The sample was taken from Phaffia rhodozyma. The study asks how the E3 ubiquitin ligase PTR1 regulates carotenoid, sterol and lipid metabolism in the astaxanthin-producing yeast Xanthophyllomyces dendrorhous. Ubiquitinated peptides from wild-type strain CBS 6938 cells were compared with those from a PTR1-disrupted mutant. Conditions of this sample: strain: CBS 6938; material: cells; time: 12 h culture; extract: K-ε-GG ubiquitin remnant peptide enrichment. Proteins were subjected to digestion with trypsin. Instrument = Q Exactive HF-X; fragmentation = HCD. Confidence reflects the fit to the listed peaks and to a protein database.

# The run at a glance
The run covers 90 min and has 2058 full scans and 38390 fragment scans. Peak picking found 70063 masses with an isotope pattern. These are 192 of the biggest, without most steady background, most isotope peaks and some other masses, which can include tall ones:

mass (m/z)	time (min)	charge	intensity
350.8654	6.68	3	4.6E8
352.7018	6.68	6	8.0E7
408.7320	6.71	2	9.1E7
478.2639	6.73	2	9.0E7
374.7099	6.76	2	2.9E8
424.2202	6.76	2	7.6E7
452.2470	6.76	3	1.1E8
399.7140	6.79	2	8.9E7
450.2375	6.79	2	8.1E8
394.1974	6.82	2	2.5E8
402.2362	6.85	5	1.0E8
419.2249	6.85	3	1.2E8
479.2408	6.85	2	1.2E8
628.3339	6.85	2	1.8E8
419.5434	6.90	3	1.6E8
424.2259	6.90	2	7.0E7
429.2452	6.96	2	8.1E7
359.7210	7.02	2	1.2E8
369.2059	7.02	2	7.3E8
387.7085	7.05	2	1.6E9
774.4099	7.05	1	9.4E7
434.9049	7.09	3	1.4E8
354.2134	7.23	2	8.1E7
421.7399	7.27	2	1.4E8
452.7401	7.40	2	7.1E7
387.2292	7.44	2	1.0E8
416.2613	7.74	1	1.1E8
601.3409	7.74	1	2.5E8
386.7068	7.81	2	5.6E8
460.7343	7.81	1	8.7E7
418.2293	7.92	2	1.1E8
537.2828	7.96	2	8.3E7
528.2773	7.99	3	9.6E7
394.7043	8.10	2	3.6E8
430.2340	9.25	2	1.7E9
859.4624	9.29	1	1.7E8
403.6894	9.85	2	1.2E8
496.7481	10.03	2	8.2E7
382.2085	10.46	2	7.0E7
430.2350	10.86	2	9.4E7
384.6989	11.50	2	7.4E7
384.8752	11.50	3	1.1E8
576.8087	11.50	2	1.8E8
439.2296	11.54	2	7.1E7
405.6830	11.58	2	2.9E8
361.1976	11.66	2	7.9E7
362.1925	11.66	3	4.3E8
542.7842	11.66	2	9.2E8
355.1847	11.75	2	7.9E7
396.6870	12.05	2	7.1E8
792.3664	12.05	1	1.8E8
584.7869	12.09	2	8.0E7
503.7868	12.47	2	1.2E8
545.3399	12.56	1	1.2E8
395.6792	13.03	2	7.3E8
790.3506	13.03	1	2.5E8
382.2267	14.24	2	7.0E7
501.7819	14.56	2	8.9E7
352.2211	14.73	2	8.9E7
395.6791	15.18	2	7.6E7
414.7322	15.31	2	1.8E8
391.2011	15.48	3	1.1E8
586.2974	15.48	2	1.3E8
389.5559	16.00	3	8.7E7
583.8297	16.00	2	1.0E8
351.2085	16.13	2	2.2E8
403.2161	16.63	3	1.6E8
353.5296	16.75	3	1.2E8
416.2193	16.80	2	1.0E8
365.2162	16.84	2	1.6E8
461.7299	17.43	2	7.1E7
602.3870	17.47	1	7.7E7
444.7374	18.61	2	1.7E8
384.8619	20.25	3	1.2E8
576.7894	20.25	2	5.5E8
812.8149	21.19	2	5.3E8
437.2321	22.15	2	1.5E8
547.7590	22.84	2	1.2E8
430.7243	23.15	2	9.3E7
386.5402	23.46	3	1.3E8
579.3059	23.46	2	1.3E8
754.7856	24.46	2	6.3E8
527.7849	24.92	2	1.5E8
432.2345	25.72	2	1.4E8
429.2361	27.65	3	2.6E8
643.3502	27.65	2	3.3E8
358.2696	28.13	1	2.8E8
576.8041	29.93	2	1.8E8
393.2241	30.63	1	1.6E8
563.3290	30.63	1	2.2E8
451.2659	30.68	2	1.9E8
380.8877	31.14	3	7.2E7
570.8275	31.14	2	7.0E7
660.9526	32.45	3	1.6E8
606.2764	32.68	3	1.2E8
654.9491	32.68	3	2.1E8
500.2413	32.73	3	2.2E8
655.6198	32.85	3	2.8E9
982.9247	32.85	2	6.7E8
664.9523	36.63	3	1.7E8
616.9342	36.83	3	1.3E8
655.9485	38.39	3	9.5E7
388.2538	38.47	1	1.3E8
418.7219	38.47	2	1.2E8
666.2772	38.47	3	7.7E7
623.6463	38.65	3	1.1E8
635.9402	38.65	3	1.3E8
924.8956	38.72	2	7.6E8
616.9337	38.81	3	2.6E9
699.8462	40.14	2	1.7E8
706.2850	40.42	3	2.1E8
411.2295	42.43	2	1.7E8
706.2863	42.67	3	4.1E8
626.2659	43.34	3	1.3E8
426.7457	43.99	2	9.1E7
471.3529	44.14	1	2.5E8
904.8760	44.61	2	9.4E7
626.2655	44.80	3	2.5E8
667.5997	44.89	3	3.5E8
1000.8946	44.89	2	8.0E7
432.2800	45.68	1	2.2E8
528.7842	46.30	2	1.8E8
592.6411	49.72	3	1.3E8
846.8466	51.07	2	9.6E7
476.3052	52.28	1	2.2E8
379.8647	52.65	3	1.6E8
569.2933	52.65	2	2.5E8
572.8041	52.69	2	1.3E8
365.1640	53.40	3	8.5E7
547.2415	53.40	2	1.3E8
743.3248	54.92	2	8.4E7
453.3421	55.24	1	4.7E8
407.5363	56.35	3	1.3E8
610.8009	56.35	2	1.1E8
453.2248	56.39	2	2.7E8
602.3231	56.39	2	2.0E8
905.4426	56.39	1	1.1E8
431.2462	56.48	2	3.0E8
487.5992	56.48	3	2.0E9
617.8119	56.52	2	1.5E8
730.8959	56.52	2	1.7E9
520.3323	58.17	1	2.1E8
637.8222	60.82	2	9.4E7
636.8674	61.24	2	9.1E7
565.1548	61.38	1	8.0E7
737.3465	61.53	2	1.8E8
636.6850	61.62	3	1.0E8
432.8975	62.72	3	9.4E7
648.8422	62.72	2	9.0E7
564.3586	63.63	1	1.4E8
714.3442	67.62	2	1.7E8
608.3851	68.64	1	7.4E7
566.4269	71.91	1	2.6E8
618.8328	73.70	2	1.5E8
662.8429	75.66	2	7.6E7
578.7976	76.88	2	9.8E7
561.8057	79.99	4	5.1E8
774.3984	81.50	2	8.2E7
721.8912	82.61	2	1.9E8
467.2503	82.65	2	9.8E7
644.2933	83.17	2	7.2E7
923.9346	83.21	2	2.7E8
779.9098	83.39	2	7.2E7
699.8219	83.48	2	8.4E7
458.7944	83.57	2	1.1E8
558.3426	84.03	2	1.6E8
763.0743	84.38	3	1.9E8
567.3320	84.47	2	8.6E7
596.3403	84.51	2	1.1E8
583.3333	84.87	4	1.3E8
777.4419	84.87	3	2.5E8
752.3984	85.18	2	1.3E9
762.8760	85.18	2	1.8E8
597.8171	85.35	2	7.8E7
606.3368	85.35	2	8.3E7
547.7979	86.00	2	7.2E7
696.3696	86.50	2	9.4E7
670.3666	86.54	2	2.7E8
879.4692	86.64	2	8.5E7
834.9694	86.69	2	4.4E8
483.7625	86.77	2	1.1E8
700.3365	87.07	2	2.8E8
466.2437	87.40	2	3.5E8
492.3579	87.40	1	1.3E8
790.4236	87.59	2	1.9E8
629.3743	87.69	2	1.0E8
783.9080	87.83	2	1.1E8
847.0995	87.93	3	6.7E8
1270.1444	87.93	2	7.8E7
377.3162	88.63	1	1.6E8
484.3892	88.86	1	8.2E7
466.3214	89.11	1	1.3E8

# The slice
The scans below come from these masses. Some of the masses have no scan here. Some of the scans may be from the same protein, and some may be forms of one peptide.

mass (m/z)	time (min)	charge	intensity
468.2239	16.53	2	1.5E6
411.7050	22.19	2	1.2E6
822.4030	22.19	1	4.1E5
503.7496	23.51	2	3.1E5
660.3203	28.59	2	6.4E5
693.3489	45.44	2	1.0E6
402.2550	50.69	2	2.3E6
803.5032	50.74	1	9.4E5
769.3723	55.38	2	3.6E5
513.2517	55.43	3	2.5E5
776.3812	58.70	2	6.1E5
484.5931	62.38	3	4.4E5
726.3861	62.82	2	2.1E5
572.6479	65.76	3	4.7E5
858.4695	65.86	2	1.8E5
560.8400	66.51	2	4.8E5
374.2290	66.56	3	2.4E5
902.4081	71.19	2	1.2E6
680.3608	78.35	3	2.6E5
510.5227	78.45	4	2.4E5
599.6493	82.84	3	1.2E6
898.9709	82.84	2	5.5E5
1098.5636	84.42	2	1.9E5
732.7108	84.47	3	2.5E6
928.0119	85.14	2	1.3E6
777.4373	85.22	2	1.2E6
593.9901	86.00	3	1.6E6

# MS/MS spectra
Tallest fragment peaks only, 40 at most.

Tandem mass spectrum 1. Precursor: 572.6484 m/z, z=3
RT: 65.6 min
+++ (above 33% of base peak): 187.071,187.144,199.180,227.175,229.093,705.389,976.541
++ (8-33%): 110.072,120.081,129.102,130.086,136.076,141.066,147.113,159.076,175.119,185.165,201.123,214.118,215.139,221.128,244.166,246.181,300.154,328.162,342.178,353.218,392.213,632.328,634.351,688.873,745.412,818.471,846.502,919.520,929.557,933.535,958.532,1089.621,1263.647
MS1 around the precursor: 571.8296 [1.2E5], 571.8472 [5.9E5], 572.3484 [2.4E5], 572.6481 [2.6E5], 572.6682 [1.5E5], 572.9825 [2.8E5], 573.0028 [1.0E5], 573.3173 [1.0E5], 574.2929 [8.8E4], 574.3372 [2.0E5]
Possible identities:
1. ADLVNNLGTIAK[GG]SGTK (99%)
Fragment ions:
129.10 → y1-H2O+
130.09 → y1-NH3+
147.11 → y1+
159.08 → a2+
187.07 → b2+
300.15 → b3+
328.16 → VNN internal
342.18 → NNL internal
392.21 → y4+
634.35 → y5+
705.39 → y6+
818.47 → y7+
919.52 → y8+
958.53 → y9-H2O+
976.54 → y9+
1089.62 → y10+

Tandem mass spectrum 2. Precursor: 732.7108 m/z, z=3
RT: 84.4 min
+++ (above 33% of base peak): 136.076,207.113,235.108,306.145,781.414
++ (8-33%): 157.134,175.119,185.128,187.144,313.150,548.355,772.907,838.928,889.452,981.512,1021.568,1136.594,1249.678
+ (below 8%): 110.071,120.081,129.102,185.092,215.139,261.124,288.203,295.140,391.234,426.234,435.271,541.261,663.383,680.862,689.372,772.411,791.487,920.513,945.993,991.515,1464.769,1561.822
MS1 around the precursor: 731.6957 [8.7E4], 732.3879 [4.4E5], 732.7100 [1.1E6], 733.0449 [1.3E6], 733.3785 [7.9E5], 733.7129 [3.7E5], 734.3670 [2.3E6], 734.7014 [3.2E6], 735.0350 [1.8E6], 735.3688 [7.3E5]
Possible identities:
1. YAALTDPSQLDTEKDLFIR (99%)
Fragment ions:
120.08 → imm F
136.08 → imm Y
157.13 → AL-CO internal
175.12 → y1+
185.09 → PS internal
185.13 → AL internal
187.14 → LT-CO internal
207.11 → a2+
215.14 → LT internal
235.11 → b2+
288.20 → y2+
295.14 → PSQ-H2O internal
306.15 → b3+
313.15 → PSQ internal
426.23 → PSQL internal
435.27 → y3+
541.26 → PSQLD internal
548.36 → y4+
663.38 → y5+
680.86 → y11-NH3++
689.37 → y11++
772.41 → y13-H2O++
772.91 → y13-NH3++
781.41 → y13++
838.93 → y14++
889.45 → y15++
920.51 → y7+
945.99 → y16++
981.51 → y17++
1021.57 → y8+
1136.59 → y9+
1249.68 → y10+
1464.77 → y12+
1561.82 → y13+

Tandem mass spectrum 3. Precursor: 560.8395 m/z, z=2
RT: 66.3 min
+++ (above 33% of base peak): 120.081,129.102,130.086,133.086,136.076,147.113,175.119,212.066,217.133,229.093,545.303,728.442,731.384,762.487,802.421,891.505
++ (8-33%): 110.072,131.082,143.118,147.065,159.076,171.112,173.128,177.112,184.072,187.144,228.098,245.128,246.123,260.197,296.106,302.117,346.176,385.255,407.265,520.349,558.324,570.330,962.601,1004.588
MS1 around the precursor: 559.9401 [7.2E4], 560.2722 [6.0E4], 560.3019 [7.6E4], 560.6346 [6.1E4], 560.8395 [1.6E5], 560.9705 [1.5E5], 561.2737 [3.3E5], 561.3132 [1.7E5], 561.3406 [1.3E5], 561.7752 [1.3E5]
Possible identities:
1. GTSLK[GG]LFLK (99%)
Fragment ions:
120.08 → imm F
129.10 → y1-H2O+
130.09 → y1-NH3+
131.08 → a2+
147.11 → y1+
159.08 → b2+
228.10 → b3-H2O+
260.20 → y2+
407.27 → y3+
520.35 → y4+
762.49 → y5+
962.60 → y7+

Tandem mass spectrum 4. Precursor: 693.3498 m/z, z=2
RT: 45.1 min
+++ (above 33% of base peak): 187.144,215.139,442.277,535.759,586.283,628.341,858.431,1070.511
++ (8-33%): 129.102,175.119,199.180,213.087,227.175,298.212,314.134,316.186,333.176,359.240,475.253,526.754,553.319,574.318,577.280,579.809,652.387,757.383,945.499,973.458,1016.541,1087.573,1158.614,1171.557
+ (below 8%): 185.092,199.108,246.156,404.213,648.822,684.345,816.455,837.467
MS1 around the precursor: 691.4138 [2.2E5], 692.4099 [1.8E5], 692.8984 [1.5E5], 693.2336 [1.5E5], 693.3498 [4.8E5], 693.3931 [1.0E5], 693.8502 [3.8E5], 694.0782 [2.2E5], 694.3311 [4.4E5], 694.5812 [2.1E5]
Possible identities:
1. TITPDTEGEPLGR (99%)
Fragment ions:
175.12 → y1+
185.09 → PD-CO internal
187.14 → a2+
199.11 → TP internal
213.09 → PD internal
215.14 → b2+
314.13 → TPD internal
316.19 → b3+
442.28 → y4+
526.75 → y10-H2O++
535.76 → y10++
577.28 → y11-H2O++
586.28 → y11++
628.34 → y6+
684.35 → precursor-H2O++
757.38 → y7+
858.43 → y8+
973.46 → y9+
1070.51 → y10+
1171.56 → y11+

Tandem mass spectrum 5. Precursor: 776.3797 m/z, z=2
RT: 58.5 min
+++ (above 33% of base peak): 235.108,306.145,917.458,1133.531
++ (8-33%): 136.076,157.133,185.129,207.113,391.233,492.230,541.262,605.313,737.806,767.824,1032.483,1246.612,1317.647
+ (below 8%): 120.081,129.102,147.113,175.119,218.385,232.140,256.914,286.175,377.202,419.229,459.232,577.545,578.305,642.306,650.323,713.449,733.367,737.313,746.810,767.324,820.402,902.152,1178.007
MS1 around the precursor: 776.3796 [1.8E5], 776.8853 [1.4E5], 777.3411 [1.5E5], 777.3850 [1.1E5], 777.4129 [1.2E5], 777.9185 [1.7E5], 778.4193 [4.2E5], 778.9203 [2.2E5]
Compared with scan 2, the neutral mass is about 644.37 Da lighter. The peaks in common include that scan's b2+ and b3+. Shifted by that mass: that scan's y8+ to 377.20 (y3+ here), y9+ to 492.23 (y4+ here), y10+ to 605.31 (y5+ here), y12+ to 820.40 (y7+ here), y13+ to 917.46 (y8+ here).
Possible identities:
1. YAALTDPSQLDTEK (99%)
Fragment ions:
129.10 → y1-H2O+
136.08 → imm Y
147.11 → y1+
157.13 → AL-CO internal
185.13 → AL internal
207.11 → a2+
235.11 → b2+
286.18 → ALT internal
306.15 → b3+
377.20 → y3+
391.23 → a4+
419.23 → b4+
459.23 → y8++
492.23 → y4+
541.26 → PSQLD internal
605.31 → y5+
642.31 → PSQLDT internal
650.32 → y12-H2O++
733.37 → y6+
820.40 → y7+
917.46 → y8+
1032.48 → y9+
1133.53 → y10+
1246.61 → y11+
1317.65 → y12+

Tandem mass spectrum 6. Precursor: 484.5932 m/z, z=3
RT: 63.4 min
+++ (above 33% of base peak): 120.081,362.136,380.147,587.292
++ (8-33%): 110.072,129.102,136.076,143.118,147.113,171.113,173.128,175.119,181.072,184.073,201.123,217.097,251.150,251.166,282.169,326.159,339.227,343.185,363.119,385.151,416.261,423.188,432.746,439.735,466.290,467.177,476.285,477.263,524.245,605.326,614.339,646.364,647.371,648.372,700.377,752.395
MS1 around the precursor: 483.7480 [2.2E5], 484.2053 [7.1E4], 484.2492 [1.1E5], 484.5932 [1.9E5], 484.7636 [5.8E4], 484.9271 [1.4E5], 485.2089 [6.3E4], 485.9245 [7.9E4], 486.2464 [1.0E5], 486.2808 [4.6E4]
Possible identities:
1. RAPFDLFESK[GG]K (98%)
Fragment ions:
120.08 → imm F
129.10 → y1-H2O+
147.11 → y1+
476.29 → y3+
587.29 → b5+
605.33 → y4+
700.38 → b6+
752.40 → y5+

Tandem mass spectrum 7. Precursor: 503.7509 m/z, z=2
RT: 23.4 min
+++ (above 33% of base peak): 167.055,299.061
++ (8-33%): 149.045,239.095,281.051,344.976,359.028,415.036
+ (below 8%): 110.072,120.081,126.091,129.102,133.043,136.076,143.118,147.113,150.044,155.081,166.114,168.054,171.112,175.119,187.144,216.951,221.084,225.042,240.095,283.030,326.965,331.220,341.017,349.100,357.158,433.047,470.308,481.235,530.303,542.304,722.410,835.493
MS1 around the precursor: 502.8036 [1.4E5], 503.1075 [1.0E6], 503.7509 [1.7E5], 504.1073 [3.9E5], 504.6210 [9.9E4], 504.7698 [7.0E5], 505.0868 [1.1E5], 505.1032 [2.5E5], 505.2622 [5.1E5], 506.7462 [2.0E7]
Possible identities:
1. GMC[Carbamidomethyl]VIDRR (90%)
Fragment ions:
133.04 → imm C(cam)
175.12 → y1+
331.22 → y2+
349.10 → b3+
542.30 → y4-NH3+

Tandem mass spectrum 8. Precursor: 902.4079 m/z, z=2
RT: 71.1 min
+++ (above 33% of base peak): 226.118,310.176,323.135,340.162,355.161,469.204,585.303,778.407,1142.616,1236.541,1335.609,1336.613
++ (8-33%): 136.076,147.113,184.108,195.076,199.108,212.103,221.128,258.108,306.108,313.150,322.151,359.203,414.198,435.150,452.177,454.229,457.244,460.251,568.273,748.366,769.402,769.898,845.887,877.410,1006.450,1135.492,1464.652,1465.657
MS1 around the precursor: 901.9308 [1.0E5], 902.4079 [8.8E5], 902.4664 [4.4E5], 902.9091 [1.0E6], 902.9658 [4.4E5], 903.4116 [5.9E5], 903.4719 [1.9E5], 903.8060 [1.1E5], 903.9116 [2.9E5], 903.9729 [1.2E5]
Possible identities:
1. NPQEVTEEEYGAFYK (99%)
Fragment ions:
136.08 → imm Y
147.11 → y1+
184.11 → a2+
195.08 → b2-NH3+
212.10 → b2+
226.12 → PQ internal
258.11 → QE internal
310.18 → y2+
322.15 → b3-H2O+
323.14 → b3-NH3+
340.16 → b3+
355.16 → PQE internal
452.18 → b4-NH3+
454.23 → PQEV internal
457.24 → y3+
469.20 → b4+
568.27 → b5+
585.30 → y5+
748.37 → y6+
877.41 → y7+
1006.45 → y8+
1135.49 → y9+
1236.54 → y10+
1335.61 → y11+
1336.61 → y11+ M+1
1464.65 → y12+
1465.66 → y12+ M+1

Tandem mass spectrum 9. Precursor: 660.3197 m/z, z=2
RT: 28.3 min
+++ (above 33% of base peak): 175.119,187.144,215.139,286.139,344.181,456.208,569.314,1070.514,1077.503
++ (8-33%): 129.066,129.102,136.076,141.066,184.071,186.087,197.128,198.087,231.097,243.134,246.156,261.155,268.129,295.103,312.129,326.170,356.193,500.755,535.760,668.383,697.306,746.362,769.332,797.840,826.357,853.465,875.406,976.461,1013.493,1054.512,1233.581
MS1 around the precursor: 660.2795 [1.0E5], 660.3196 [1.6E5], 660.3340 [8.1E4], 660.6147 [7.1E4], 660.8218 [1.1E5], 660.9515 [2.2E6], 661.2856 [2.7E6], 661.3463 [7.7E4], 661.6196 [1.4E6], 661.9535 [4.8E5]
Possible identities:
1. EITTENEELNK (99%)
Fragment ions:
129.10 → y1-H2O+
215.14 → a2+
243.13 → b2+
261.16 → y2+
326.17 → b3-H2O+
344.18 → b3+
746.36 → y6+
875.41 → y7+
976.46 → y8+
1077.50 → y9+

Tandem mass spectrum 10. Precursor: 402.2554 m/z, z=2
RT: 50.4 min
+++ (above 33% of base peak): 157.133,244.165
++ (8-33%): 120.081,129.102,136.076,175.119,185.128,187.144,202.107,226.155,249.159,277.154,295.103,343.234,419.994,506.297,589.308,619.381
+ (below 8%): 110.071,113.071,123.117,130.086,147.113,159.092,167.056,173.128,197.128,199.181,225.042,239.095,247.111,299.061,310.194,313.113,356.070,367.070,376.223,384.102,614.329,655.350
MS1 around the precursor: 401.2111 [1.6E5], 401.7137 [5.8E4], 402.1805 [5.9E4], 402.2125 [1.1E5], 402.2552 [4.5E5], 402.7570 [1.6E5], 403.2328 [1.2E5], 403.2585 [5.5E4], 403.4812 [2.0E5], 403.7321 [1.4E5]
Possible identities:
1. AIIYVPK (99%)
Fragment ions:
129.10 → y1-H2O+
130.09 → y1-NH3+
136.08 → imm Y
147.11 → y1+
157.13 → a2+
185.13 → b2+
197.13 → VP internal
226.16 → y2-H2O+
244.17 → y2+
249.16 → IY-CO internal
277.15 → IY internal
310.19 → y5++
343.23 → y3+
376.22 → IYV internal
506.30 → y4+
619.38 → y5+

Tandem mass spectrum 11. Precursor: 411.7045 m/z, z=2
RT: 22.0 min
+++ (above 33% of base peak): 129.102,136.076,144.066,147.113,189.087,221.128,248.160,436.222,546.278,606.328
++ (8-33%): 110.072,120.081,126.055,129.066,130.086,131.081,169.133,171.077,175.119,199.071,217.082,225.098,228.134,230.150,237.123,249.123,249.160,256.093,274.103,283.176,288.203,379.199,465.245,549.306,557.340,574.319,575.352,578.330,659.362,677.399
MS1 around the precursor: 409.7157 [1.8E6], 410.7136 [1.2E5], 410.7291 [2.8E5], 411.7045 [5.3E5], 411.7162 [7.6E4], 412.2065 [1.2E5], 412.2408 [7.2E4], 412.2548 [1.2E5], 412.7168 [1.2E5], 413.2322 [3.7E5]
Possible identities:
1. DTGLGMTK (99%)
Fragment ions:
129.10 → y1-H2O+
130.09 → y1-NH3+
147.11 → y1+
189.09 → a2+
199.07 → b2-H2O+
217.08 → b2+
228.13 → GLG internal
230.15 → y2-H2O+
248.16 → y2+
256.09 → b3-H2O+
274.10 → b3+
379.20 → y3+
436.22 → y4+
549.31 → y5+
606.33 → y6+

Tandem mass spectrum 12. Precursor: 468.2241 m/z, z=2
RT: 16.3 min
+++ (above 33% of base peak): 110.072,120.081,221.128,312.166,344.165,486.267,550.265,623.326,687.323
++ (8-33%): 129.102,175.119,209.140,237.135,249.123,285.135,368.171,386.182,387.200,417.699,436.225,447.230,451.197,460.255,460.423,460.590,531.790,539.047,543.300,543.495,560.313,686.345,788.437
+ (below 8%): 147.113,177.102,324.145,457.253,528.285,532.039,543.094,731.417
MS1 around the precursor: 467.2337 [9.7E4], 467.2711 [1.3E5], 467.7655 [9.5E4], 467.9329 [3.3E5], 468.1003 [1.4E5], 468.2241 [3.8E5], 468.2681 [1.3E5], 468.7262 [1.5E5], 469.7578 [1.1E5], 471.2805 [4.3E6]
Possible identities:
1. TFHVM[Oxidation]ER (99%)
Fragment ions:
110.07 → imm H
120.08 → imm F
175.12 → y1+
209.14 → HV-CO internal
221.13 → a2+
237.14 → HV internal
249.12 → b2+
285.14 → FH internal
312.17 → y5-CH4SO++
344.17 → y5++
368.17 → b3-H2O+
386.18 → b3+
387.20 → y3-CH4SO+
417.70 → y6++
436.23 → precursor-CH4SO++
451.20 → y3+
486.27 → y4-CH4SO+
550.27 → y4+
623.33 → y5-CH4SO+
687.32 → y5+

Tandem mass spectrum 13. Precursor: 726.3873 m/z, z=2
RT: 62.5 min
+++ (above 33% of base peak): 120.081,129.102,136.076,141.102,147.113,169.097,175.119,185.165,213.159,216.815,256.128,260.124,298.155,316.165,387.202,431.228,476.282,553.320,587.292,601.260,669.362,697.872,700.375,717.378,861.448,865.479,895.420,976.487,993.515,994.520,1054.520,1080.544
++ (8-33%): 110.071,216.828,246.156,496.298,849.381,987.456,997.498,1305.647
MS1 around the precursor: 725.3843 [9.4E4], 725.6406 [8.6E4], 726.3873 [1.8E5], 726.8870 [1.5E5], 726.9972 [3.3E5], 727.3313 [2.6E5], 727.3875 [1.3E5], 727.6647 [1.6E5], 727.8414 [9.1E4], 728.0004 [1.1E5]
The same neutral mass as scan 6, at another charge. Recurring here: scan 6's b5+, b6+, y1+ and y3+.
Possible identities:
1. RAPFDLFESK[GG]K (90%)
Fragment ions:
120.08 → imm F
129.10 → y1-H2O+
147.11 → y1+
316.17 → APF internal
476.28 → y3+
587.29 → b5+
700.38 → b6+
717.38 → precursor-H2O++
865.48 → y6+
976.49 → b8+
1305.65 → b10+

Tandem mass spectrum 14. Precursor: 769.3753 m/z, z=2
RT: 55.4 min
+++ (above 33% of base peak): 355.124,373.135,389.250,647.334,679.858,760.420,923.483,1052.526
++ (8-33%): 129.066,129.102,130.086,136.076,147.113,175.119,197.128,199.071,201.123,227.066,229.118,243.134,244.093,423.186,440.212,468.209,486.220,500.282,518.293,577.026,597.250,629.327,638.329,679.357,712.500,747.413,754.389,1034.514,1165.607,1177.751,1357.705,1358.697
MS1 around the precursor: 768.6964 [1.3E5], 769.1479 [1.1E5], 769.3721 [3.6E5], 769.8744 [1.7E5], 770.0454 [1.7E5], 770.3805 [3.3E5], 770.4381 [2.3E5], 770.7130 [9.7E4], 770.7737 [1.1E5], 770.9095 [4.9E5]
Possible identities:
1. EDQLEYLEEK[GG]K (99%)
Fragment ions:
129.10 → y1-H2O+
130.09 → y1-NH3+
136.08 → imm Y
147.11 → y1+
227.07 → b2-H2O+
243.13 → LE internal
244.09 → DQ internal
355.12 → b3-H2O+
373.14 → b3+
389.25 → y2+
468.21 → b4-H2O+
486.22 → b4+
500.28 → y3-H2O+
518.29 → y3+
597.25 → b5-H2O+
629.33 → y4-H2O+
638.33 → y9-H2O++
647.33 → y4+
760.42 → y5+
923.48 → y6+
1034.51 → y7-H2O+
1052.53 → y7+
1165.61 → y8+

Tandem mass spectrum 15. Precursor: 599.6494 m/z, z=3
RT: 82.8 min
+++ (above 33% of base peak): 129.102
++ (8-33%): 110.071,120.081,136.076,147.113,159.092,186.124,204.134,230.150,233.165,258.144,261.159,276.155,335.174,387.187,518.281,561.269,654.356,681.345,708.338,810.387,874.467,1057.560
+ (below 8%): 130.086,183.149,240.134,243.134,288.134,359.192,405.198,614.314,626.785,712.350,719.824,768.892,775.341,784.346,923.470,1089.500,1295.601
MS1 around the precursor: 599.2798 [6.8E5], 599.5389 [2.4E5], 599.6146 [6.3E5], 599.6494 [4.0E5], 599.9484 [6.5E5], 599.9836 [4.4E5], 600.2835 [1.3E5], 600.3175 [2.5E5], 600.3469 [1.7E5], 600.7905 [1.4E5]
Possible identities:
1. LFLKEDQLEYLEEK (99%)
Fragment ions:
120.08 → imm F
129.10 → y1-H2O+
130.09 → y1-NH3+
136.08 → imm Y
147.11 → y1+
233.17 → a2+
243.13 → LE internal
258.14 → y2-H2O+
261.16 → b2+
276.16 → y2+
387.19 → y3-H2O+
405.20 → y3+
518.28 → y4+
681.35 → y5+
712.35 → y11++
768.89 → y12++
810.39 → y6+
874.47 → b7+
923.47 → y7+
1295.60 → y10+

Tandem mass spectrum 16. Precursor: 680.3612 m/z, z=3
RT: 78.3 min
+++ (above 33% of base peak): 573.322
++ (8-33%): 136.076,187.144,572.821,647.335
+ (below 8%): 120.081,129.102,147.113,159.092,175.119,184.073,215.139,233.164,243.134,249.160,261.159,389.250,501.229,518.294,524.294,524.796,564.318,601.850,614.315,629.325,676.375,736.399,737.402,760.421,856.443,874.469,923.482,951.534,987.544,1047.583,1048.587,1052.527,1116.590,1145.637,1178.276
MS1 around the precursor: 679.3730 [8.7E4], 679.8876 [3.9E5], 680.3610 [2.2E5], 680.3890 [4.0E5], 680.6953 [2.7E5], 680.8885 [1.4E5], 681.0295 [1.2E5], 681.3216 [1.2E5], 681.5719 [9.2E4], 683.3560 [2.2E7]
Against scan 14, the neutral mass is about 501.33 Da heavier. Recurring here: scan 14's y1+, y2+, y3+, y4+, y5+, y6+ and y7+. Shifted by that mass: scan 14's b3+ to 874.47 (b7+ here), b4+ to 987.54 (b8+ here).
Possible identities:
1. LFLKEDQLEYLEEK[GG]K (99%)
Fragment ions:
120.08 → imm F
129.10 → y1-H2O+
136.08 → imm Y
147.11 → y1+
233.16 → a2+
261.16 → b2+
389.25 → y2+
501.23 → EEK[GG] internal
518.29 → y3+
614.32 → LEEK[GG] internal
629.33 → y4-H2O+
647.34 → y4+
760.42 → y5+
856.44 → b7-H2O+
874.47 → b7+
923.48 → y6+
987.54 → b8+
1052.53 → y7+
1116.59 → b9+

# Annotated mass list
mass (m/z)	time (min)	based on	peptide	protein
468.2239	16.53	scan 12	TFHVM[Oxidation]ER	Predicted inosine-uridine preferring nucleoside hydrolase (A0A0F7SRL5)
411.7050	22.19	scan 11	DTGLGMTK	Heat shock protein 90 (A0A0F7SUB3)
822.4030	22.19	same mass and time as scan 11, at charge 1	DTGLGMTK	Heat shock protein 90 (A0A0F7SUB3)
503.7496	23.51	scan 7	GMC[Carbamidomethyl]VIDRR	Predicted inosine-uridine preferring nucleoside hydrolase (A0A0F7SRL5)
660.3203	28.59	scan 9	EITTENEELNK	Heat shock protein 90 (A0A0F7SUB3)
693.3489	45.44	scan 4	TITPDTEGEPLGR	Heat shock protein 90 (A0A0F7SUB3)
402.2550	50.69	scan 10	AIIYVPK	Heat shock protein 90 (A0A0F7SUB3)
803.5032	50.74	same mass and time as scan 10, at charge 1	AIIYVPK	Heat shock protein 90 (A0A0F7SUB3)
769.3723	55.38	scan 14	EDQLEYLEEK[GG]K	Heat shock protein 90 (A0A0F7SUB3)
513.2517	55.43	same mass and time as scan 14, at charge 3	EDQLEYLEEK[GG]K	Heat shock protein 90 (A0A0F7SUB3)
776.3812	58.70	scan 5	YAALTDPSQLDTEK	Heat shock protein 90 (A0A0F7SUB3)
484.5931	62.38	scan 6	RAPFDLFESK[GG]K	Heat shock protein 90 (A0A0F7SUB3)
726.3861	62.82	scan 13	RAPFDLFESK[GG]K	Heat shock protein 90 (A0A0F7SUB3)
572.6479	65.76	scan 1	ADLVNNLGTIAK[GG]SGTK	Heat shock protein 90 (A0A0F7SUB3)
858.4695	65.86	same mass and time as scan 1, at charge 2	ADLVNNLGTIAK[GG]SGTK	Heat shock protein 90 (A0A0F7SUB3)
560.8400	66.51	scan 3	GTSLK[GG]LFLK	Heat shock protein 90 (A0A0F7SUB3)
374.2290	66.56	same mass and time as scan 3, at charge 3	GTSLK[GG]LFLK	Heat shock protein 90 (A0A0F7SUB3)
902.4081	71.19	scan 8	NPQEVTEEEYGAFYK	Heat shock protein 90 (A0A0F7SUB3)
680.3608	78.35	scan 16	LFLKEDQLEYLEEK[GG]K	Heat shock protein 90 (A0A0F7SUB3)
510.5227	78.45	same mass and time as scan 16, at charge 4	LFLKEDQLEYLEEK[GG]K	Heat shock protein 90 (A0A0F7SUB3)
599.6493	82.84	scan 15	LFLKEDQLEYLEEK	Heat shock protein 90 (A0A0F7SUB3)
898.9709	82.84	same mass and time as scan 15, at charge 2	LFLKEDQLEYLEEK	Heat shock protein 90 (A0A0F7SUB3)
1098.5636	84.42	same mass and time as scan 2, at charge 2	YAALTDPSQLDTEKDLFIR	Heat shock protein 90 (A0A0F7SUB3)
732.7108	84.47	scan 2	YAALTDPSQLDTEKDLFIR	Heat shock protein 90 (A0A0F7SUB3)
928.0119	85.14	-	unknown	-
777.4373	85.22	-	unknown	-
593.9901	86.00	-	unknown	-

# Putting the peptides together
- Scans 1, 2, 3, 4, 5, 6, 8, 9, 10, 11, 13, 14, 15 and 16: 13 peptides of Heat shock protein 90 (A0A0F7SUB3, Phaffia rhodozyma). These scans cover residues 48-66, 80-103, 158-190, 228-238, 246-260 and 285-302 of its 672 residues.
- Scans 7 and 12: 2 peptides of Predicted inosine-uridine preferring nucleoside hydrolase (A0A0F7SRL5, Phaffia rhodozyma). These scans cover residues 51-57 and 317-324 of its 380 residues.